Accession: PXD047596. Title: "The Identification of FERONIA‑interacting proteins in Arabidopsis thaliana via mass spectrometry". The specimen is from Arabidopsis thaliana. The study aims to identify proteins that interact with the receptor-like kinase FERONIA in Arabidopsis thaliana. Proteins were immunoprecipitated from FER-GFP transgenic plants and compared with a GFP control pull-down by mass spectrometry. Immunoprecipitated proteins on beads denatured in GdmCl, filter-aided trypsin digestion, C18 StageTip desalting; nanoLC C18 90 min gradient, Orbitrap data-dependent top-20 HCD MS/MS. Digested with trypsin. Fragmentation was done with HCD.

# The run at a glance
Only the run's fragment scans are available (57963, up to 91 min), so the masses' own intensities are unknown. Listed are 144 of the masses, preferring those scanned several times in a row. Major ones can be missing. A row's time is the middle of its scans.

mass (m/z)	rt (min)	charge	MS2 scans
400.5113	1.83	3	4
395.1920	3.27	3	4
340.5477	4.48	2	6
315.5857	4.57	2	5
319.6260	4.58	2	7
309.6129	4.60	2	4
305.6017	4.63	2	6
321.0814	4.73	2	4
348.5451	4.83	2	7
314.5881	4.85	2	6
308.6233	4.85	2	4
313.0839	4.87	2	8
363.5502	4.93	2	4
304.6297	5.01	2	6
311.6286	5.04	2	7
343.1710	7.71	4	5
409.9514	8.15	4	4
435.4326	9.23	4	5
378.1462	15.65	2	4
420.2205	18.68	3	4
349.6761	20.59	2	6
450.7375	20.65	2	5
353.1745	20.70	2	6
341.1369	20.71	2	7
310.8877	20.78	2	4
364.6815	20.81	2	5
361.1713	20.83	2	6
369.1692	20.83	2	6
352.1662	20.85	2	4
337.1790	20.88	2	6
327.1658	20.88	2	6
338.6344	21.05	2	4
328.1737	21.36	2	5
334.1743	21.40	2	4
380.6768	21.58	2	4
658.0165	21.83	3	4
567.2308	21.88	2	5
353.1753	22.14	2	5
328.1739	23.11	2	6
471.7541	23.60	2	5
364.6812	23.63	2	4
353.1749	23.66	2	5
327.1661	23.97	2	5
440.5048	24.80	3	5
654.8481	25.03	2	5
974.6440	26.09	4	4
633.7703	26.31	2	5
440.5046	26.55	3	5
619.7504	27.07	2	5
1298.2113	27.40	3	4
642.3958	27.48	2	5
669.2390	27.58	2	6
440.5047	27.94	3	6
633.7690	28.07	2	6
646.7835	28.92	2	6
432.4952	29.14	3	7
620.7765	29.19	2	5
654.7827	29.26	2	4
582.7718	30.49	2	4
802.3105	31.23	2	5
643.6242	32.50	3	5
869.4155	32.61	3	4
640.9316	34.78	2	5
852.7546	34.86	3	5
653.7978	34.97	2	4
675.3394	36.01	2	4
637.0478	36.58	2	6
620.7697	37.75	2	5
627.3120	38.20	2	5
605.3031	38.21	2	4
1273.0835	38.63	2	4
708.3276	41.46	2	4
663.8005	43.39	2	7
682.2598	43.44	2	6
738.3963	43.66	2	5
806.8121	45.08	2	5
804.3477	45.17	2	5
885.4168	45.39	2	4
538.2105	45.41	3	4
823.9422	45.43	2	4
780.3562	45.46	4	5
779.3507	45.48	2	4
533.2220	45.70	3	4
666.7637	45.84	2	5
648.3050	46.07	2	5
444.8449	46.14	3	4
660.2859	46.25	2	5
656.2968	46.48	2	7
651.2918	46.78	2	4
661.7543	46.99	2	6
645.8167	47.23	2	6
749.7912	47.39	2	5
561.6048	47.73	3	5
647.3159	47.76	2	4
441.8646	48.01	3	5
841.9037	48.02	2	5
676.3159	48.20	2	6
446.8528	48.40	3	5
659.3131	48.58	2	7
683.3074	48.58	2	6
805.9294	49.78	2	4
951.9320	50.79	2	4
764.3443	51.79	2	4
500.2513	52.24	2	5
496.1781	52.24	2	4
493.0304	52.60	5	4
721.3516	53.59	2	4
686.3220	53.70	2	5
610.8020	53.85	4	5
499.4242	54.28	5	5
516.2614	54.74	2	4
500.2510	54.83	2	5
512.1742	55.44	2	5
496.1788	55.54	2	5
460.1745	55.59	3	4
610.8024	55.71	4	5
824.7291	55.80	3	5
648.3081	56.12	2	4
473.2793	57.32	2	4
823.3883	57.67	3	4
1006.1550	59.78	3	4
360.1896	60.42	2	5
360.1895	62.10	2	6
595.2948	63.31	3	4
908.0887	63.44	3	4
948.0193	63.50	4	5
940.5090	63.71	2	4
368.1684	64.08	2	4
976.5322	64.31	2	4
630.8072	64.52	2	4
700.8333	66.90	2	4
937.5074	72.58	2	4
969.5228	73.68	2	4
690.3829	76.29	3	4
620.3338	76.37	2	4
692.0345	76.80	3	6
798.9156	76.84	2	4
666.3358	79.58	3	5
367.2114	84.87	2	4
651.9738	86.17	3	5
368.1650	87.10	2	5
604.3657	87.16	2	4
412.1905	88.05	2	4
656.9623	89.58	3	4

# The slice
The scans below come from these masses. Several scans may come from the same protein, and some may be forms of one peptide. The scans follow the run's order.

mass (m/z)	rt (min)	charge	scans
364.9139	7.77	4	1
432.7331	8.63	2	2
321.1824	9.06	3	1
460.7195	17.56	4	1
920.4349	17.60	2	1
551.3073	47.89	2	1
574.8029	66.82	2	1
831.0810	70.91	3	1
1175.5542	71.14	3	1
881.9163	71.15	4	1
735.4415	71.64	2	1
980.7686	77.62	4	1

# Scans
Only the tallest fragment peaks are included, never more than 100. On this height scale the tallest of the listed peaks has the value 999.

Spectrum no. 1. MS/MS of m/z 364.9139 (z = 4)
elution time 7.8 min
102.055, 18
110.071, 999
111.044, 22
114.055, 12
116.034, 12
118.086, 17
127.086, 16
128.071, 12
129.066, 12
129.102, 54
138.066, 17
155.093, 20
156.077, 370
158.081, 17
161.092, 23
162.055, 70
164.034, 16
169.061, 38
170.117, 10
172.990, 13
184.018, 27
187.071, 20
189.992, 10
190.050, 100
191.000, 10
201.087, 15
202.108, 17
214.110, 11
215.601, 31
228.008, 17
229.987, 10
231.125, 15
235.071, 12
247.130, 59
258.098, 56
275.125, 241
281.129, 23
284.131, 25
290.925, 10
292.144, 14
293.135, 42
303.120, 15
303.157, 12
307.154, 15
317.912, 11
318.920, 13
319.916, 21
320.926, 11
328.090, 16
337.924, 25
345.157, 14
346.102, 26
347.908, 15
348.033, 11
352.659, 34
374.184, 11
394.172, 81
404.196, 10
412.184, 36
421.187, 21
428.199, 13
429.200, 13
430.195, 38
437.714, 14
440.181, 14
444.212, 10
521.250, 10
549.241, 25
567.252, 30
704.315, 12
Possible identities: not identified

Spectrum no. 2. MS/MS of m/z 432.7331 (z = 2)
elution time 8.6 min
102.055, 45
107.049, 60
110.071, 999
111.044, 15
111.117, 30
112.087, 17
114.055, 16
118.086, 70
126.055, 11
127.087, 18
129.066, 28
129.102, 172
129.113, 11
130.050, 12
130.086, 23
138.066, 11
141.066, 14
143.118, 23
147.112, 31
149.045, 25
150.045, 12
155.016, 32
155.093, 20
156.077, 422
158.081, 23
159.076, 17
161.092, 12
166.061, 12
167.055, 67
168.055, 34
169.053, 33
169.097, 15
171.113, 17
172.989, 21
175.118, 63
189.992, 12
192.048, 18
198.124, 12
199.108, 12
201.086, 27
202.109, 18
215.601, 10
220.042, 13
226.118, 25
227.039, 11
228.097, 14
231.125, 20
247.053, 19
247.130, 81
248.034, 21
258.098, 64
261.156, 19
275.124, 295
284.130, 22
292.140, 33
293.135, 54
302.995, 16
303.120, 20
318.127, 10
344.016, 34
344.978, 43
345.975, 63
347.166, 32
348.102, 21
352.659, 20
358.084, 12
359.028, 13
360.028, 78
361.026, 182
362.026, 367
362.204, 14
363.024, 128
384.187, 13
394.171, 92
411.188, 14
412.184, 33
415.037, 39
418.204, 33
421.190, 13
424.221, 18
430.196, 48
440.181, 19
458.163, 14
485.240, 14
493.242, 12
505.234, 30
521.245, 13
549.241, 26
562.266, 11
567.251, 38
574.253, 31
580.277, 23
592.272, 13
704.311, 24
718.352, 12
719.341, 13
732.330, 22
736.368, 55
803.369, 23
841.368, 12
Possible identities: {"KGVSMTNK": "90%"}
From: Subtilisin-like protease SBT1.8 (SBT1.8, Q9ZUF6)
Ion assignments: 129.102 (y1-H2O); 130.086 (y1-NH3); 147.112 (y1); 169.097 (b2-NH3); 247.130 (y4(2+)); 261.156 (y2); 362.204 (y3); 424.221 (prec-NH3(2+)); 493.242 (y4); 562.266 (y5-H2O); 580.277 (y5); 718.352 (b7); 719.341 (y7-NH3); 736.368 (y7)

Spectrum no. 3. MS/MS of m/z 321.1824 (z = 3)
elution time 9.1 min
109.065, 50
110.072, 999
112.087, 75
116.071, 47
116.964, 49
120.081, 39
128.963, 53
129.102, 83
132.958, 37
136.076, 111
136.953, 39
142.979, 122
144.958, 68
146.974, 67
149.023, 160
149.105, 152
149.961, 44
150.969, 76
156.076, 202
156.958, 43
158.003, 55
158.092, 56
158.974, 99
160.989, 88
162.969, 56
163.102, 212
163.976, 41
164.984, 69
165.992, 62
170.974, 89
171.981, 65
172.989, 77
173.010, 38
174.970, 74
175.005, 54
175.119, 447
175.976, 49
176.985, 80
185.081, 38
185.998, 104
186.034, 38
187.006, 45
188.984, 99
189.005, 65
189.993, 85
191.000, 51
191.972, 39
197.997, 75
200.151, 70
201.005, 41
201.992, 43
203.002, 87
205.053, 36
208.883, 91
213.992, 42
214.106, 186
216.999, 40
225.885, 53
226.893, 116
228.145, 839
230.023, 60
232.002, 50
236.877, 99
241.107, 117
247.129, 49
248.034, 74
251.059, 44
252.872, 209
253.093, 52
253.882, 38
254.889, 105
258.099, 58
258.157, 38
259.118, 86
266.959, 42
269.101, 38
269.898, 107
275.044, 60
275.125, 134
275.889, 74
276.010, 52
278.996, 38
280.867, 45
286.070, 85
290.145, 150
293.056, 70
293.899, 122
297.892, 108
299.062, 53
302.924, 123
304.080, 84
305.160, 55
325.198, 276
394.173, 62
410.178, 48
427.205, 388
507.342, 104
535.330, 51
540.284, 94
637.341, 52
Possible identities: {"RAPPLHDR": "99%"}
From: Urease accessory protein G (AT9943_LOCUS8474, A0A7G2EHD2)
Ion assignments: 110.072 (imm(H)); 112.087 (imm(R-NH3)); 158.092 (y1-NH3); 163.102 (b3(2+)); 175.119 (y1); 200.151 (a2); 214.106 (y3(2+)); 228.145 (b2); 290.145 (y2); 325.198 (b3); 410.178 (y3-NH3); 427.205 (y3); 507.342 (a5); 535.330 (b5); 540.284 (y4); 637.341 (y5)

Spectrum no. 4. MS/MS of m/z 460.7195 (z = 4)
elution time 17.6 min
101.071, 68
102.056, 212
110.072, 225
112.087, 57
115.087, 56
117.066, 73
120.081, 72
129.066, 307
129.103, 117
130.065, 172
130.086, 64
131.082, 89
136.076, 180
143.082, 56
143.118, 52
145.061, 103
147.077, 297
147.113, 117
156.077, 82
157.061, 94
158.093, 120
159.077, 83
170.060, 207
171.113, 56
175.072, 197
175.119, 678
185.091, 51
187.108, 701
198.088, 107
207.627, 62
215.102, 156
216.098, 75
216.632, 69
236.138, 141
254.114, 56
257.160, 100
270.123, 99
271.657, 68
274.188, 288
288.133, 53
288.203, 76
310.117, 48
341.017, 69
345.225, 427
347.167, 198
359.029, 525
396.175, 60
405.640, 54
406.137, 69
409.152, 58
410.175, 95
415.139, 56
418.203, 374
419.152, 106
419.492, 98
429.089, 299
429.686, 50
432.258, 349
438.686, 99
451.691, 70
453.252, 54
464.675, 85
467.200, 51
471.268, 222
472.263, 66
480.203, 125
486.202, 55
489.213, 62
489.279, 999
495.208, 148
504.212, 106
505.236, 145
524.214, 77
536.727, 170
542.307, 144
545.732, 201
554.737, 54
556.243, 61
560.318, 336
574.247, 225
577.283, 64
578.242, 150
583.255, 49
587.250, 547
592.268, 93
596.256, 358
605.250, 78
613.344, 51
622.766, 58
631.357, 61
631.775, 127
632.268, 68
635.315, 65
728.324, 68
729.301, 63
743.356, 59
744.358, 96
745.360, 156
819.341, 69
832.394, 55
Possible identities: {"DVDGHGTHTSTTAAGSAVR": "99%"}
From: Subtilisin-like protease SBT1.8 (SBT1.8, Q9ZUF6)
Ion assignments: 101.071 (int AG-CO); 110.072 (imm(H)); 112.087 (imm(R-NH3)); 115.087 (int AA-CO); 117.066 (int GS-CO); 129.066 (int AG); 131.082 (int GT-CO); 143.082 (int AA); 143.118 (int AV-CO); 145.061 (int GS); 158.093 (y1-NH3); 159.077 (int GT); 171.113 (int AV); 175.119 (y1); 187.108 (a2); 198.088 (int AGS-H2O); 207.627 (y4-H2O(2+)); 215.102 (b2); 216.098 (int AGS); 216.632 (y4(2+)); 236.138 (y5-H2O(2+)); 257.160 (y2-NH3); 271.657 (y6-H2O(2+)); 274.188 (y2); 310.117 (int DGH); 345.225 (y3); 410.175 (b8(2+)); 432.258 (y4); 451.691 (b9-H2O(2+)); 471.268 (y5-H2O); 489.279 (y5); 495.208 (b10-H2O(2+)); 504.212 (b10(2+)); 524.214 (b5); 542.307 (y6-H2O); 545.732 (b11-H2O(2+)); 554.737 (b11(2+)); 560.318 (y6); 596.256 (b12-H2O(2+)); 613.344 (y7-H2O); 631.357 (y7); 631.775 (b13-H2O(2+)); 819.341 (b8)

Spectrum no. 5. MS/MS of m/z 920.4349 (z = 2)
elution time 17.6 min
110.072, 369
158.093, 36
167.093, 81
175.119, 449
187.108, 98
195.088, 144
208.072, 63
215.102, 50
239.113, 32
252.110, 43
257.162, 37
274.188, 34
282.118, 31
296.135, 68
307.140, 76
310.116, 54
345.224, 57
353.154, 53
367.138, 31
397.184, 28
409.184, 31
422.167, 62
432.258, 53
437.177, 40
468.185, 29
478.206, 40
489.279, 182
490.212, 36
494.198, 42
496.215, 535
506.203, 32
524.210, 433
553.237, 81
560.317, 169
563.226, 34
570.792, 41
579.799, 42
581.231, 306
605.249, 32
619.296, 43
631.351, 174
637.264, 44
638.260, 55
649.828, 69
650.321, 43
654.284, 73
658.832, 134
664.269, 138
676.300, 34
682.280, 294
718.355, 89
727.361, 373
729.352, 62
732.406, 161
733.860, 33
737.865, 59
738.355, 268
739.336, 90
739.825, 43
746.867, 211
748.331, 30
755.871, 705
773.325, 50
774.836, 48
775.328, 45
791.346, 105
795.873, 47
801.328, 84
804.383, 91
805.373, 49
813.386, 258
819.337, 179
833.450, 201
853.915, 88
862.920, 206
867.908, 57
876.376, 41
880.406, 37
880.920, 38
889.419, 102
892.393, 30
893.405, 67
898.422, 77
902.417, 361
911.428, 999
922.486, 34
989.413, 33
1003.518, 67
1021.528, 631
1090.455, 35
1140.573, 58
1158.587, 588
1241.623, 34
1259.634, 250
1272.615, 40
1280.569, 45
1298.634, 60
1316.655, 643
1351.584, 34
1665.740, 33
Same neutral mass as scan 4, in a different charge state and at about the same time. Recurring here: that scan's b8, y1, y2, y3, y4, y5, y6 and y7.
Possible identities: {"DVDGHGTHTSTTAAGSAVR": "99%"}
From: Subtilisin-like protease SBT1.8 (SBT1.8, Q9ZUF6)
Ion assignments: 110.072 (imm(H)); 158.093 (y1-NH3); 167.093 (int GH-CO); 175.119 (y1); 187.108 (a2); 195.088 (int GH); 215.102 (b2); 239.113 (int TH); 252.110 (int GHG); 257.162 (y2-NH3); 274.188 (y2); 296.135 (int HGT); 310.116 (int DGH); 345.224 (y3); 367.138 (int DGHG); 397.184 (int GTHT); 409.184 (int VDGH); 432.258 (y4); 489.279 (y5); 496.215 (a5); 506.203 (b5-H2O); 524.210 (b5); 553.237 (a6); 560.317 (y6); 563.226 (b6-H2O); 570.792 (y12-H2O(2+)); 579.799 (y12(2+)); 581.231 (b6); 631.351 (y7); 649.828 (y14-H2O(2+)); 650.321 (y14-NH3(2+)); 654.284 (a7); 658.832 (y14(2+)); 664.269 (b7-H2O); 676.300 (b14(2+)); 682.280 (b7); 718.355 (y15-H2O(2+)); 727.361 (y15(2+)); 732.406 (y8); 746.867 (y16-H2O(2+)); 748.331 (b16(2+)); 755.871 (y16(2+)); 774.836 (b17-H2O(2+)); 791.346 (a8); 801.328 (b8-H2O); 804.383 (y17-H2O(2+)); 813.386 (y17(2+)); 819.337 (b8); 833.450 (y9); 853.915 (y18-H2O(2+)); 862.920 (y18(2+)); 911.428 (prec-H2O(2+)); 989.413 (b10-H2O); 1003.518 (y11-H2O); 1021.528 (y11); 1090.455 (b11-H2O); 1140.573 (y12-H2O); 1158.587 (y12); 1241.623 (y13-H2O); 1259.634 (y13); 1298.634 (y14-H2O); 1316.655 (y14); 1351.584 (b14); 1665.740 (b18)

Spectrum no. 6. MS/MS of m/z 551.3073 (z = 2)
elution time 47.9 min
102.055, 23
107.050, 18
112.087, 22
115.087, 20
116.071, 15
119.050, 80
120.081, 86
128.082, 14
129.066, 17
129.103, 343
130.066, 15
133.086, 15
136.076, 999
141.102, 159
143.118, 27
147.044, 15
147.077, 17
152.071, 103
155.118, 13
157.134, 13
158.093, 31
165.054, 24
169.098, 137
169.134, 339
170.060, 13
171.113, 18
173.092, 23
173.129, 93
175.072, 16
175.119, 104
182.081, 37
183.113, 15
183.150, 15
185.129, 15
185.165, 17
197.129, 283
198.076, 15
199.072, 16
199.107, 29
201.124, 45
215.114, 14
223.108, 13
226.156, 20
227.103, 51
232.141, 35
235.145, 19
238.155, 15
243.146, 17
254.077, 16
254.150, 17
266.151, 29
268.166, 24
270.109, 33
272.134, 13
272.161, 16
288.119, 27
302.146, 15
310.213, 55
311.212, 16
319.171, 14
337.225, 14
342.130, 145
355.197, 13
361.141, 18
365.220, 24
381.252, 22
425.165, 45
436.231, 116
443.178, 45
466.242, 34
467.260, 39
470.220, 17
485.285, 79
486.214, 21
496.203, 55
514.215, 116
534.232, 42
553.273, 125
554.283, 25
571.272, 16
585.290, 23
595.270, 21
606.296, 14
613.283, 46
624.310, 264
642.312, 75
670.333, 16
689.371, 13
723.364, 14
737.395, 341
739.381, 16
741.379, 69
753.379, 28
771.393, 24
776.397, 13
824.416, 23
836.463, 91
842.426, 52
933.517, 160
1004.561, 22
Possible identities: {"PAPVIASFSGR": "99%"}
From: Subtilisin-like protease SBT1.6 (SBT1.6, O49607)
Ion assignments: 112.087 (imm(R-NH3)); 120.081 (imm(F)); 141.102 (a2); 158.093 (y1-NH3); 169.098 (b2); 175.119 (y1); 215.114 (y2-NH3); 232.141 (y2); 238.155 (a3); 254.150 (int IAS-H2O); 266.151 (b3); 268.166 (int APV); 272.161 (int IAS); 302.146 (y3-NH3); 310.213 (int PVI); 319.171 (y3); 337.225 (a4); 365.220 (b4); 381.252 (int APVI); 466.242 (y4); 467.260 (y9(2+)); 553.273 (y5); 606.296 (y6-H2O); 624.310 (y6); 737.395 (y7); 836.463 (y8); 933.517 (y9); 1004.561 (y10)

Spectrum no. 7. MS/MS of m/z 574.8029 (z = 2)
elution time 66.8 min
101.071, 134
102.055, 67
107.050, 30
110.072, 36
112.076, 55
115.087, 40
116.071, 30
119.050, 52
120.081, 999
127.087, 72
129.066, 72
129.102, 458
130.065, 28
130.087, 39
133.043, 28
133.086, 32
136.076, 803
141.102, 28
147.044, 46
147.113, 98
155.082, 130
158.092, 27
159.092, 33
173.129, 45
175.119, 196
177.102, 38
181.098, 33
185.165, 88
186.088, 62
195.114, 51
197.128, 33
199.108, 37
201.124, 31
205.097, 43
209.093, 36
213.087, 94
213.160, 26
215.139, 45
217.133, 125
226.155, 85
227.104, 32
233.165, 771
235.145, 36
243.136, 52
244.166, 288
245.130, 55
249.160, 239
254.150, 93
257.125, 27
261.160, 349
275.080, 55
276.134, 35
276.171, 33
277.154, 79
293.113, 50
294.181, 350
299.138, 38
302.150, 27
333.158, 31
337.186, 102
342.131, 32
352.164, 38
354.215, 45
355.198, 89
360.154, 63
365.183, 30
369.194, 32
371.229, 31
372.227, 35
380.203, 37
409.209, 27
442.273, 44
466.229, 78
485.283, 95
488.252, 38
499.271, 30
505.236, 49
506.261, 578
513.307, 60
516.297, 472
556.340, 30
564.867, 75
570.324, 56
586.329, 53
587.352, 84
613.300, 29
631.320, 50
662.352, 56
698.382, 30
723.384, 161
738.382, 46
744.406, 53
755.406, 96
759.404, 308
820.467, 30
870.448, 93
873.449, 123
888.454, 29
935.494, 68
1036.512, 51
Possible identities: {"FLEPGVPDFK": "99%"}
From: Cytochrome P450 84A1 (CYP84A1, Q42600)
Ion assignments: 102.055 (imm(E)); 120.081 (imm(F)); 129.102 (y1-H2O); 130.087 (y1-NH3); 147.113 (y1); 233.165 (a2); 254.150 (int PGV); 261.160 (b2); 276.171 (y2-H2O); 277.154 (y2-NH3); 294.181 (y2); 360.154 (int PDF); 380.203 (y7(2+)); 409.209 (y3); 466.229 (int PGVPD); 488.252 (y4-H2O); 506.261 (y4); 613.300 (int PGVPDF); 662.352 (y6); 759.404 (y7); 888.454 (y8)

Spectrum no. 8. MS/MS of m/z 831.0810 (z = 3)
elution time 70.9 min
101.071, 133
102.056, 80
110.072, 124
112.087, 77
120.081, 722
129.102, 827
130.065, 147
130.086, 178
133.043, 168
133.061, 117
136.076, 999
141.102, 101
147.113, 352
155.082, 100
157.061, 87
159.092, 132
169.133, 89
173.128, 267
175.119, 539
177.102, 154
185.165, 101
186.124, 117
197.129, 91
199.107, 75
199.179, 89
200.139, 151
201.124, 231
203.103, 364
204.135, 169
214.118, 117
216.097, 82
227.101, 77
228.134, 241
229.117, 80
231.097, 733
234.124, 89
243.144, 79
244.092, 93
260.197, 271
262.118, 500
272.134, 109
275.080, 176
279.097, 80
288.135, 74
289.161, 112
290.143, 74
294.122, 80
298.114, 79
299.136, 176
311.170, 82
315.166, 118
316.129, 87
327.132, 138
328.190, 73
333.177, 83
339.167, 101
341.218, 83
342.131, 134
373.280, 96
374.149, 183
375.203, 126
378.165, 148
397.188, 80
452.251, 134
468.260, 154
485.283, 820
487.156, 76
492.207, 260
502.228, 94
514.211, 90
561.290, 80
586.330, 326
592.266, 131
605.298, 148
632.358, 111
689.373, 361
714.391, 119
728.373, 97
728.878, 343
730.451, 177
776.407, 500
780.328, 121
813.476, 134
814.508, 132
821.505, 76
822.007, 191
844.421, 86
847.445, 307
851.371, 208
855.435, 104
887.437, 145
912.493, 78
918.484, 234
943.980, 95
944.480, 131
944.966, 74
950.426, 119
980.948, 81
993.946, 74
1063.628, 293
Possible identities: {"TEFNILSGTSM[Oxidation]AC[Carbamidomethyl]PHVSGAAALLK": "90%"}
From: Subtilisin-like protease SBT1.6 (SBT1.6, O49607)
Ion assignments: 102.056 (imm(E)); 110.072 (imm(H)); 120.081 (imm(F)); 129.102 (y1-H2O); 130.086 (y1-NH3); 133.043 (imm(C(cam))); 147.113 (y1); 203.103 (a2); 214.118 (int AAA); 216.097 (int SGA); 231.097 (b2); 260.197 (y2); 315.166 (int VSGA); 341.218 (int NIL); 373.280 (y3); 375.203 (int FNI); 378.165 (b3); 492.207 (b4); 605.298 (b5); 730.451 (y8); 844.421 (b8-H2O); 855.435 (y18-CH4SO(2+)); 887.437 (y18(2+)); 943.980 (y19(2+)); 944.480 (y19(2+) isotope); 1063.628 (y11)

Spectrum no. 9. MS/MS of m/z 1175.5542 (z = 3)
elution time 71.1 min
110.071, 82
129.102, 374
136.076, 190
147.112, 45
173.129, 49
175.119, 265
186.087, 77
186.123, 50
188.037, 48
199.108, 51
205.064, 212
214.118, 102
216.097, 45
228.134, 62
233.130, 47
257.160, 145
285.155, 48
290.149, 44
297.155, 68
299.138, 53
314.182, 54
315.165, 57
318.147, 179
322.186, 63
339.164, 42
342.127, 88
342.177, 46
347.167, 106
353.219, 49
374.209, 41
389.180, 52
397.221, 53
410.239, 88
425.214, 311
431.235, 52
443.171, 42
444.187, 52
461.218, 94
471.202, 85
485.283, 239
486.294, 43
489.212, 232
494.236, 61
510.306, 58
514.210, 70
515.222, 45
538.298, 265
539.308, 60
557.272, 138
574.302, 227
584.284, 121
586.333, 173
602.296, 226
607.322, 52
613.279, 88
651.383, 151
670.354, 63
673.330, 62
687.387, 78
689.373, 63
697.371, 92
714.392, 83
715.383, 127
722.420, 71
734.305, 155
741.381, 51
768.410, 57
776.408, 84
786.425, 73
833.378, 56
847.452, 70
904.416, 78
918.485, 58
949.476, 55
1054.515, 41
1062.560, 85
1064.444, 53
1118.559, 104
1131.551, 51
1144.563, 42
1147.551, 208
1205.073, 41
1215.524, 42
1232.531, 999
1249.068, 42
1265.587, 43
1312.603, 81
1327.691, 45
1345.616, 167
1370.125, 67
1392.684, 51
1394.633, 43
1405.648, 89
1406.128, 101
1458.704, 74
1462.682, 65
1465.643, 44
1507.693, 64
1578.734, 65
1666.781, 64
Possible identities: {"AGGVGM[Oxidation]ILANGASN[Deamidated]GEGLVGDAHLIPAC[Carbamidomethyl]AVGSNEGDR picked at isotope +1": "85%"}
From: Subtilisin-like protease SBT1.6 (SBT1.6, O49607)
Ion assignments: 110.071 (imm(H)); 175.119 (y1); 186.087 (b3); 214.118 (int GGV); 216.097 (int GAS); 228.134 (int AVG); 257.160 (a4); 285.155 (b4); 290.149 (y2); 314.182 (a5); 315.165 (int AVGS); 318.147 (int GM[Oxidation]I); 322.186 (int AHL); 342.177 (b5); 347.167 (y3); 374.209 (int M[Oxidation]IL); 425.214 (b6-CH4SO); 431.235 (int GM[Oxidation]IL); 461.218 (a6); 471.202 (b6-H2O); 489.212 (b6); 538.298 (b7-CH4SO); 574.302 (a7); 584.284 (b7-H2O); 602.296 (b7); 651.383 (b8-CH4SO); 687.387 (a8); 697.371 (b8-H2O); 715.383 (b8); 722.420 (b9-CH4SO); 734.305 (y7); 768.410 (b9-H2O); 786.425 (b9); 833.378 (y8); 904.416 (y9); 1054.515 (y21(2+)); 1064.444 (y10); 1147.551 (y23(2+)); 1232.531 (y12); 1312.603 (y27(2+)); 1345.616 (y13); 1458.704 (y14); 1578.734 (y15-NH3); 1666.781 (y16)

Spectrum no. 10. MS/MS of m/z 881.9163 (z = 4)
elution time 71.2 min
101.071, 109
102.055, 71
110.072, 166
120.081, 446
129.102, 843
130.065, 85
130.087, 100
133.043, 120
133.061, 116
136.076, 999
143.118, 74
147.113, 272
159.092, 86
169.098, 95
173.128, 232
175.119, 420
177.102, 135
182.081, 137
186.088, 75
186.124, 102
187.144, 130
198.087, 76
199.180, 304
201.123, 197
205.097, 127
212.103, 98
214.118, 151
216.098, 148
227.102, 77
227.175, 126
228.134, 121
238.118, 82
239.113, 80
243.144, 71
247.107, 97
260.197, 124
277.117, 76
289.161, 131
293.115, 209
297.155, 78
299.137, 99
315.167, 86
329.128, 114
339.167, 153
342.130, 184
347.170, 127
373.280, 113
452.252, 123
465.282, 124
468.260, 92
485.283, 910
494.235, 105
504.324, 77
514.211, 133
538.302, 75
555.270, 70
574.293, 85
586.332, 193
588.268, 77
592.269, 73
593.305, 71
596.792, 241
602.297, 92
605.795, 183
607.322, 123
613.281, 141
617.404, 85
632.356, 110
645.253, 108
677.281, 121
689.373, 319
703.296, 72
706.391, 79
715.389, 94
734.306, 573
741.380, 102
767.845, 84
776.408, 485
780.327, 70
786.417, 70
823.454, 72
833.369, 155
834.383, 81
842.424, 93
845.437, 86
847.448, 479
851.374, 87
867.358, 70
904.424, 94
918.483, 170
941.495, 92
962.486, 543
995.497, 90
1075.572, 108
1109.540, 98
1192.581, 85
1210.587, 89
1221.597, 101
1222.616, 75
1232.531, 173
Possible identities: {"AGGVGM[Oxidation]ILANGASN[Deamidated]GEGLVGDAHLIPAC[Carbamidomethyl]AVGSNEGDR picked at isotope +1": "45%", "AGGVGM[Oxidation]ILAN[Deamidated]GASNGEGLVGDAHLIPAC[Carbamidomethyl]AVGSNEGDR picked at isotope +1": "40%"}
From: Subtilisin-like protease SBT1.6 (SBT1.6, O49607)
Ion assignments (top candidate): 101.071 (a2); 102.055 (imm(E)); 110.072 (imm(H)); 133.043 (imm(C(cam))); 175.119 (y1); 186.088 (b3); 347.170 (y3); 538.302 (b7-CH4SO); 602.297 (b7); 677.281 (y6); 715.389 (b8); 734.306 (y7); 786.417 (b9); 833.369 (y8); 904.424 (y9); 1221.597 (b27-H2O(2+)); 1232.531 (y12)

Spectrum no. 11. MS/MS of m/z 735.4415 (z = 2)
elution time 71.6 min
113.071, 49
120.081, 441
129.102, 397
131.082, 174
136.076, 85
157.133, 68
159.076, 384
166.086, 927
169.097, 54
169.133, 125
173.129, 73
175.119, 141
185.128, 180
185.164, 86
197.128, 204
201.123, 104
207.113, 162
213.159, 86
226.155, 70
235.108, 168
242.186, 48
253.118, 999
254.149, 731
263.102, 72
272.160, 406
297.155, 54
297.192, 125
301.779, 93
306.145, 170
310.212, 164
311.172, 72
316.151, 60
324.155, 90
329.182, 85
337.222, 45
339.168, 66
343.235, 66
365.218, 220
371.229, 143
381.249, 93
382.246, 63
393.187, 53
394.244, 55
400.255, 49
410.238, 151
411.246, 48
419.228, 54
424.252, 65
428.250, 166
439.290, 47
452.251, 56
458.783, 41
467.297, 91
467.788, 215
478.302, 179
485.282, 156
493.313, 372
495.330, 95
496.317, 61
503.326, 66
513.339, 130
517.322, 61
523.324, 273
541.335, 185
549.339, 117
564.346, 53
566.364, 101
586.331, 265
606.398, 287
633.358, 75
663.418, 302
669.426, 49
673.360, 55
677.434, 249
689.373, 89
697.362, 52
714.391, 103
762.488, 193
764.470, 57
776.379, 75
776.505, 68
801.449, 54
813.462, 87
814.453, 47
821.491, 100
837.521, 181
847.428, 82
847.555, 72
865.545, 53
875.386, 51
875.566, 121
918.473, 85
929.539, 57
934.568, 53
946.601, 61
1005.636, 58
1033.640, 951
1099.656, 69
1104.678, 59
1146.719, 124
Possible identities: {"GTIVGIKPAPVIASF": "99%"}
From: Subtilisin-like protease SBT1.6 (SBT1.6, O49607)
Ion assignments: 120.081 (imm(F)); 131.082 (a2); 157.133 (int IA-CO); 159.076 (b2); 166.086 (y1); 169.097 (int PA); 169.133 (int PV-CO); 185.128 (int IA); 185.164 (int IV-CO); 197.128 (int PV); 213.159 (int IV); 226.155 (int KP); 235.108 (y2-H2O); 242.186 (int IK); 253.118 (y2); 254.149 (b3-H2O); 272.160 (b3); 297.192 (int KPA); 306.145 (y3-H2O); 310.212 (int PVI); 324.155 (y3); 343.235 (a4); 365.218 (int PAPV); 371.229 (b4); 381.249 (int APVI); 394.244 (int KPAP); 400.255 (a5); 410.238 (b5-H2O); 419.228 (y4-H2O); 428.250 (b5); 458.783 (b10-H2O(2+)); 467.788 (b10(2+)); 478.302 (int PAPVI); 513.339 (a6); 517.322 (b11(2+)); 523.324 (b6-H2O); 541.335 (b6); 549.339 (int PAPVIA); 633.358 (y6); 669.426 (b7); 801.449 (y8); 837.521 (b9); 929.539 (y9); 934.568 (b10); 1033.640 (b11); 1099.656 (y11); 1146.719 (b12)

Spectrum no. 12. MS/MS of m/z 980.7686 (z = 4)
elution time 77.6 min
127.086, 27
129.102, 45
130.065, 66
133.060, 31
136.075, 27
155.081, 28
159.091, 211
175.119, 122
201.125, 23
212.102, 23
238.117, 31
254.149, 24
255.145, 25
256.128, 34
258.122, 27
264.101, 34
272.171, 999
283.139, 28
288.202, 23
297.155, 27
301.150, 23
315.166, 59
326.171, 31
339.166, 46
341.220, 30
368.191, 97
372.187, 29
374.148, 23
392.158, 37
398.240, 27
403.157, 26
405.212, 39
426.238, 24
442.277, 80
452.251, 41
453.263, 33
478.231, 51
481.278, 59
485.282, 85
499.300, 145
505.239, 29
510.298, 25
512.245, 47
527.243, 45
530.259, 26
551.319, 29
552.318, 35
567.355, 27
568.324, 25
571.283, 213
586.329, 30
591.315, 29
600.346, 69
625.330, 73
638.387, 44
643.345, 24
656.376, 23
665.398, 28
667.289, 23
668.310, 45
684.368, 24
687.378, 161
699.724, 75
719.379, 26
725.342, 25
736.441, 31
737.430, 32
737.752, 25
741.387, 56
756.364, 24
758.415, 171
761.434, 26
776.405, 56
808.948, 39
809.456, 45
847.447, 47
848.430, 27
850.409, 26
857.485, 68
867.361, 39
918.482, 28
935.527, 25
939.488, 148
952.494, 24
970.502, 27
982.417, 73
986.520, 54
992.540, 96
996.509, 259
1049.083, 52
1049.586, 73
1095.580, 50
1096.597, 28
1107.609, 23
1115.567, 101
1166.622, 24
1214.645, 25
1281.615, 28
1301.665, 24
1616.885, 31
Possible identities: {"GPN[Deamidated]GLSPEILKPDLIAPGVNILAAWTDAVGPTGLPSDPR": "85%"}
From: Subtilisin-like protease SBT1.6 (SBT1.6, O49607)
Ion assignments: 127.086 (a2); 155.081 (b2); 159.091 (imm(W)); 175.119 (y1); 201.125 (int LS); 238.117 (int GPT-H2O); 254.149 (int PGV); 255.145 (y2-NH3); 256.128 (int GPT); 258.122 (int AW); 272.171 (y2); 326.171 (int PDL); 341.220 (int NIL); 368.191 (int PGVN); 481.278 (int PGVNI); 527.243 (b6); 571.283 (y5); 684.368 (y6); 741.387 (y7); 808.948 (b16(2+)); 809.456 (b16(2+) isotope); 935.527 (b19(2+)); 939.488 (y9); 992.540 (b20(2+)); 996.509 (y10); 1049.083 (b21(2+)); 1049.586 (b21(2+) isotope); 1095.580 (y11); 1107.609 (b11); 1166.622 (y12); 1301.665 (b13-H2O); 1616.885 (b16)

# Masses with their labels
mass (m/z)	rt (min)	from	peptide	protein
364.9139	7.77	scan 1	unknown	-
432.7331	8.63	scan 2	KGVSMTNK	SBT1.8
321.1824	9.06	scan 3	RAPPLHDR	Urease accessory protein G (A0A7G2EHD2)
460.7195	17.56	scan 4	DVDGHGTHTSTTAAGSAVR	SBT1.8
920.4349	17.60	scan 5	DVDGHGTHTSTTAAGSAVR	SBT1.8
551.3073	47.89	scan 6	PAPVIASFSGR	SBT1.6
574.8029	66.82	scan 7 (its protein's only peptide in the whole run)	FLEPGVPDFK	CYP84A1 (rests on one peptide)
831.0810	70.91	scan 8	TEFNILSGTSM[Oxidation]AC[Carbamidomethyl]PHVSGAAALLK	SBT1.6
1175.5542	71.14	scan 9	AGGVGM[Oxidation]ILANGASN[Deamidated]GEGLVGDAHLIPAC[Carbamidomethyl]AVGSNEGDR picked at isotope +1	SBT1.6
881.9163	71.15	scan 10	AGGVGM[Oxidation]ILANGASN[Deamidated]GEGLVGDAHLIPAC[Carbamidomethyl]AVGSNEGDR picked at isotope +1 (uncertain)	SBT1.6
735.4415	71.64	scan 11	GTIVGIKPAPVIASF	SBT1.6
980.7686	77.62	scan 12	GPN[Deamidated]GLSPEILKPDLIAPGVNILAAWTDAVGPTGLPSDPR	SBT1.6

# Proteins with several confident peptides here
- Scans 2, 4 and 5: 2 peptides of Subtilisin-like protease SBT1.8 (SBT1.8, Q9ZUF6). These scans cover residues 204-222 and 721-728 of its 754 residues.
- Scans 6, 8, 9, 10, 11 and 12: 5 peptides of Subtilisin-like protease SBT1.6 (SBT1.6, O49607). These scans cover residues 416-452, 471-527 and 529-552 of its 764 residues.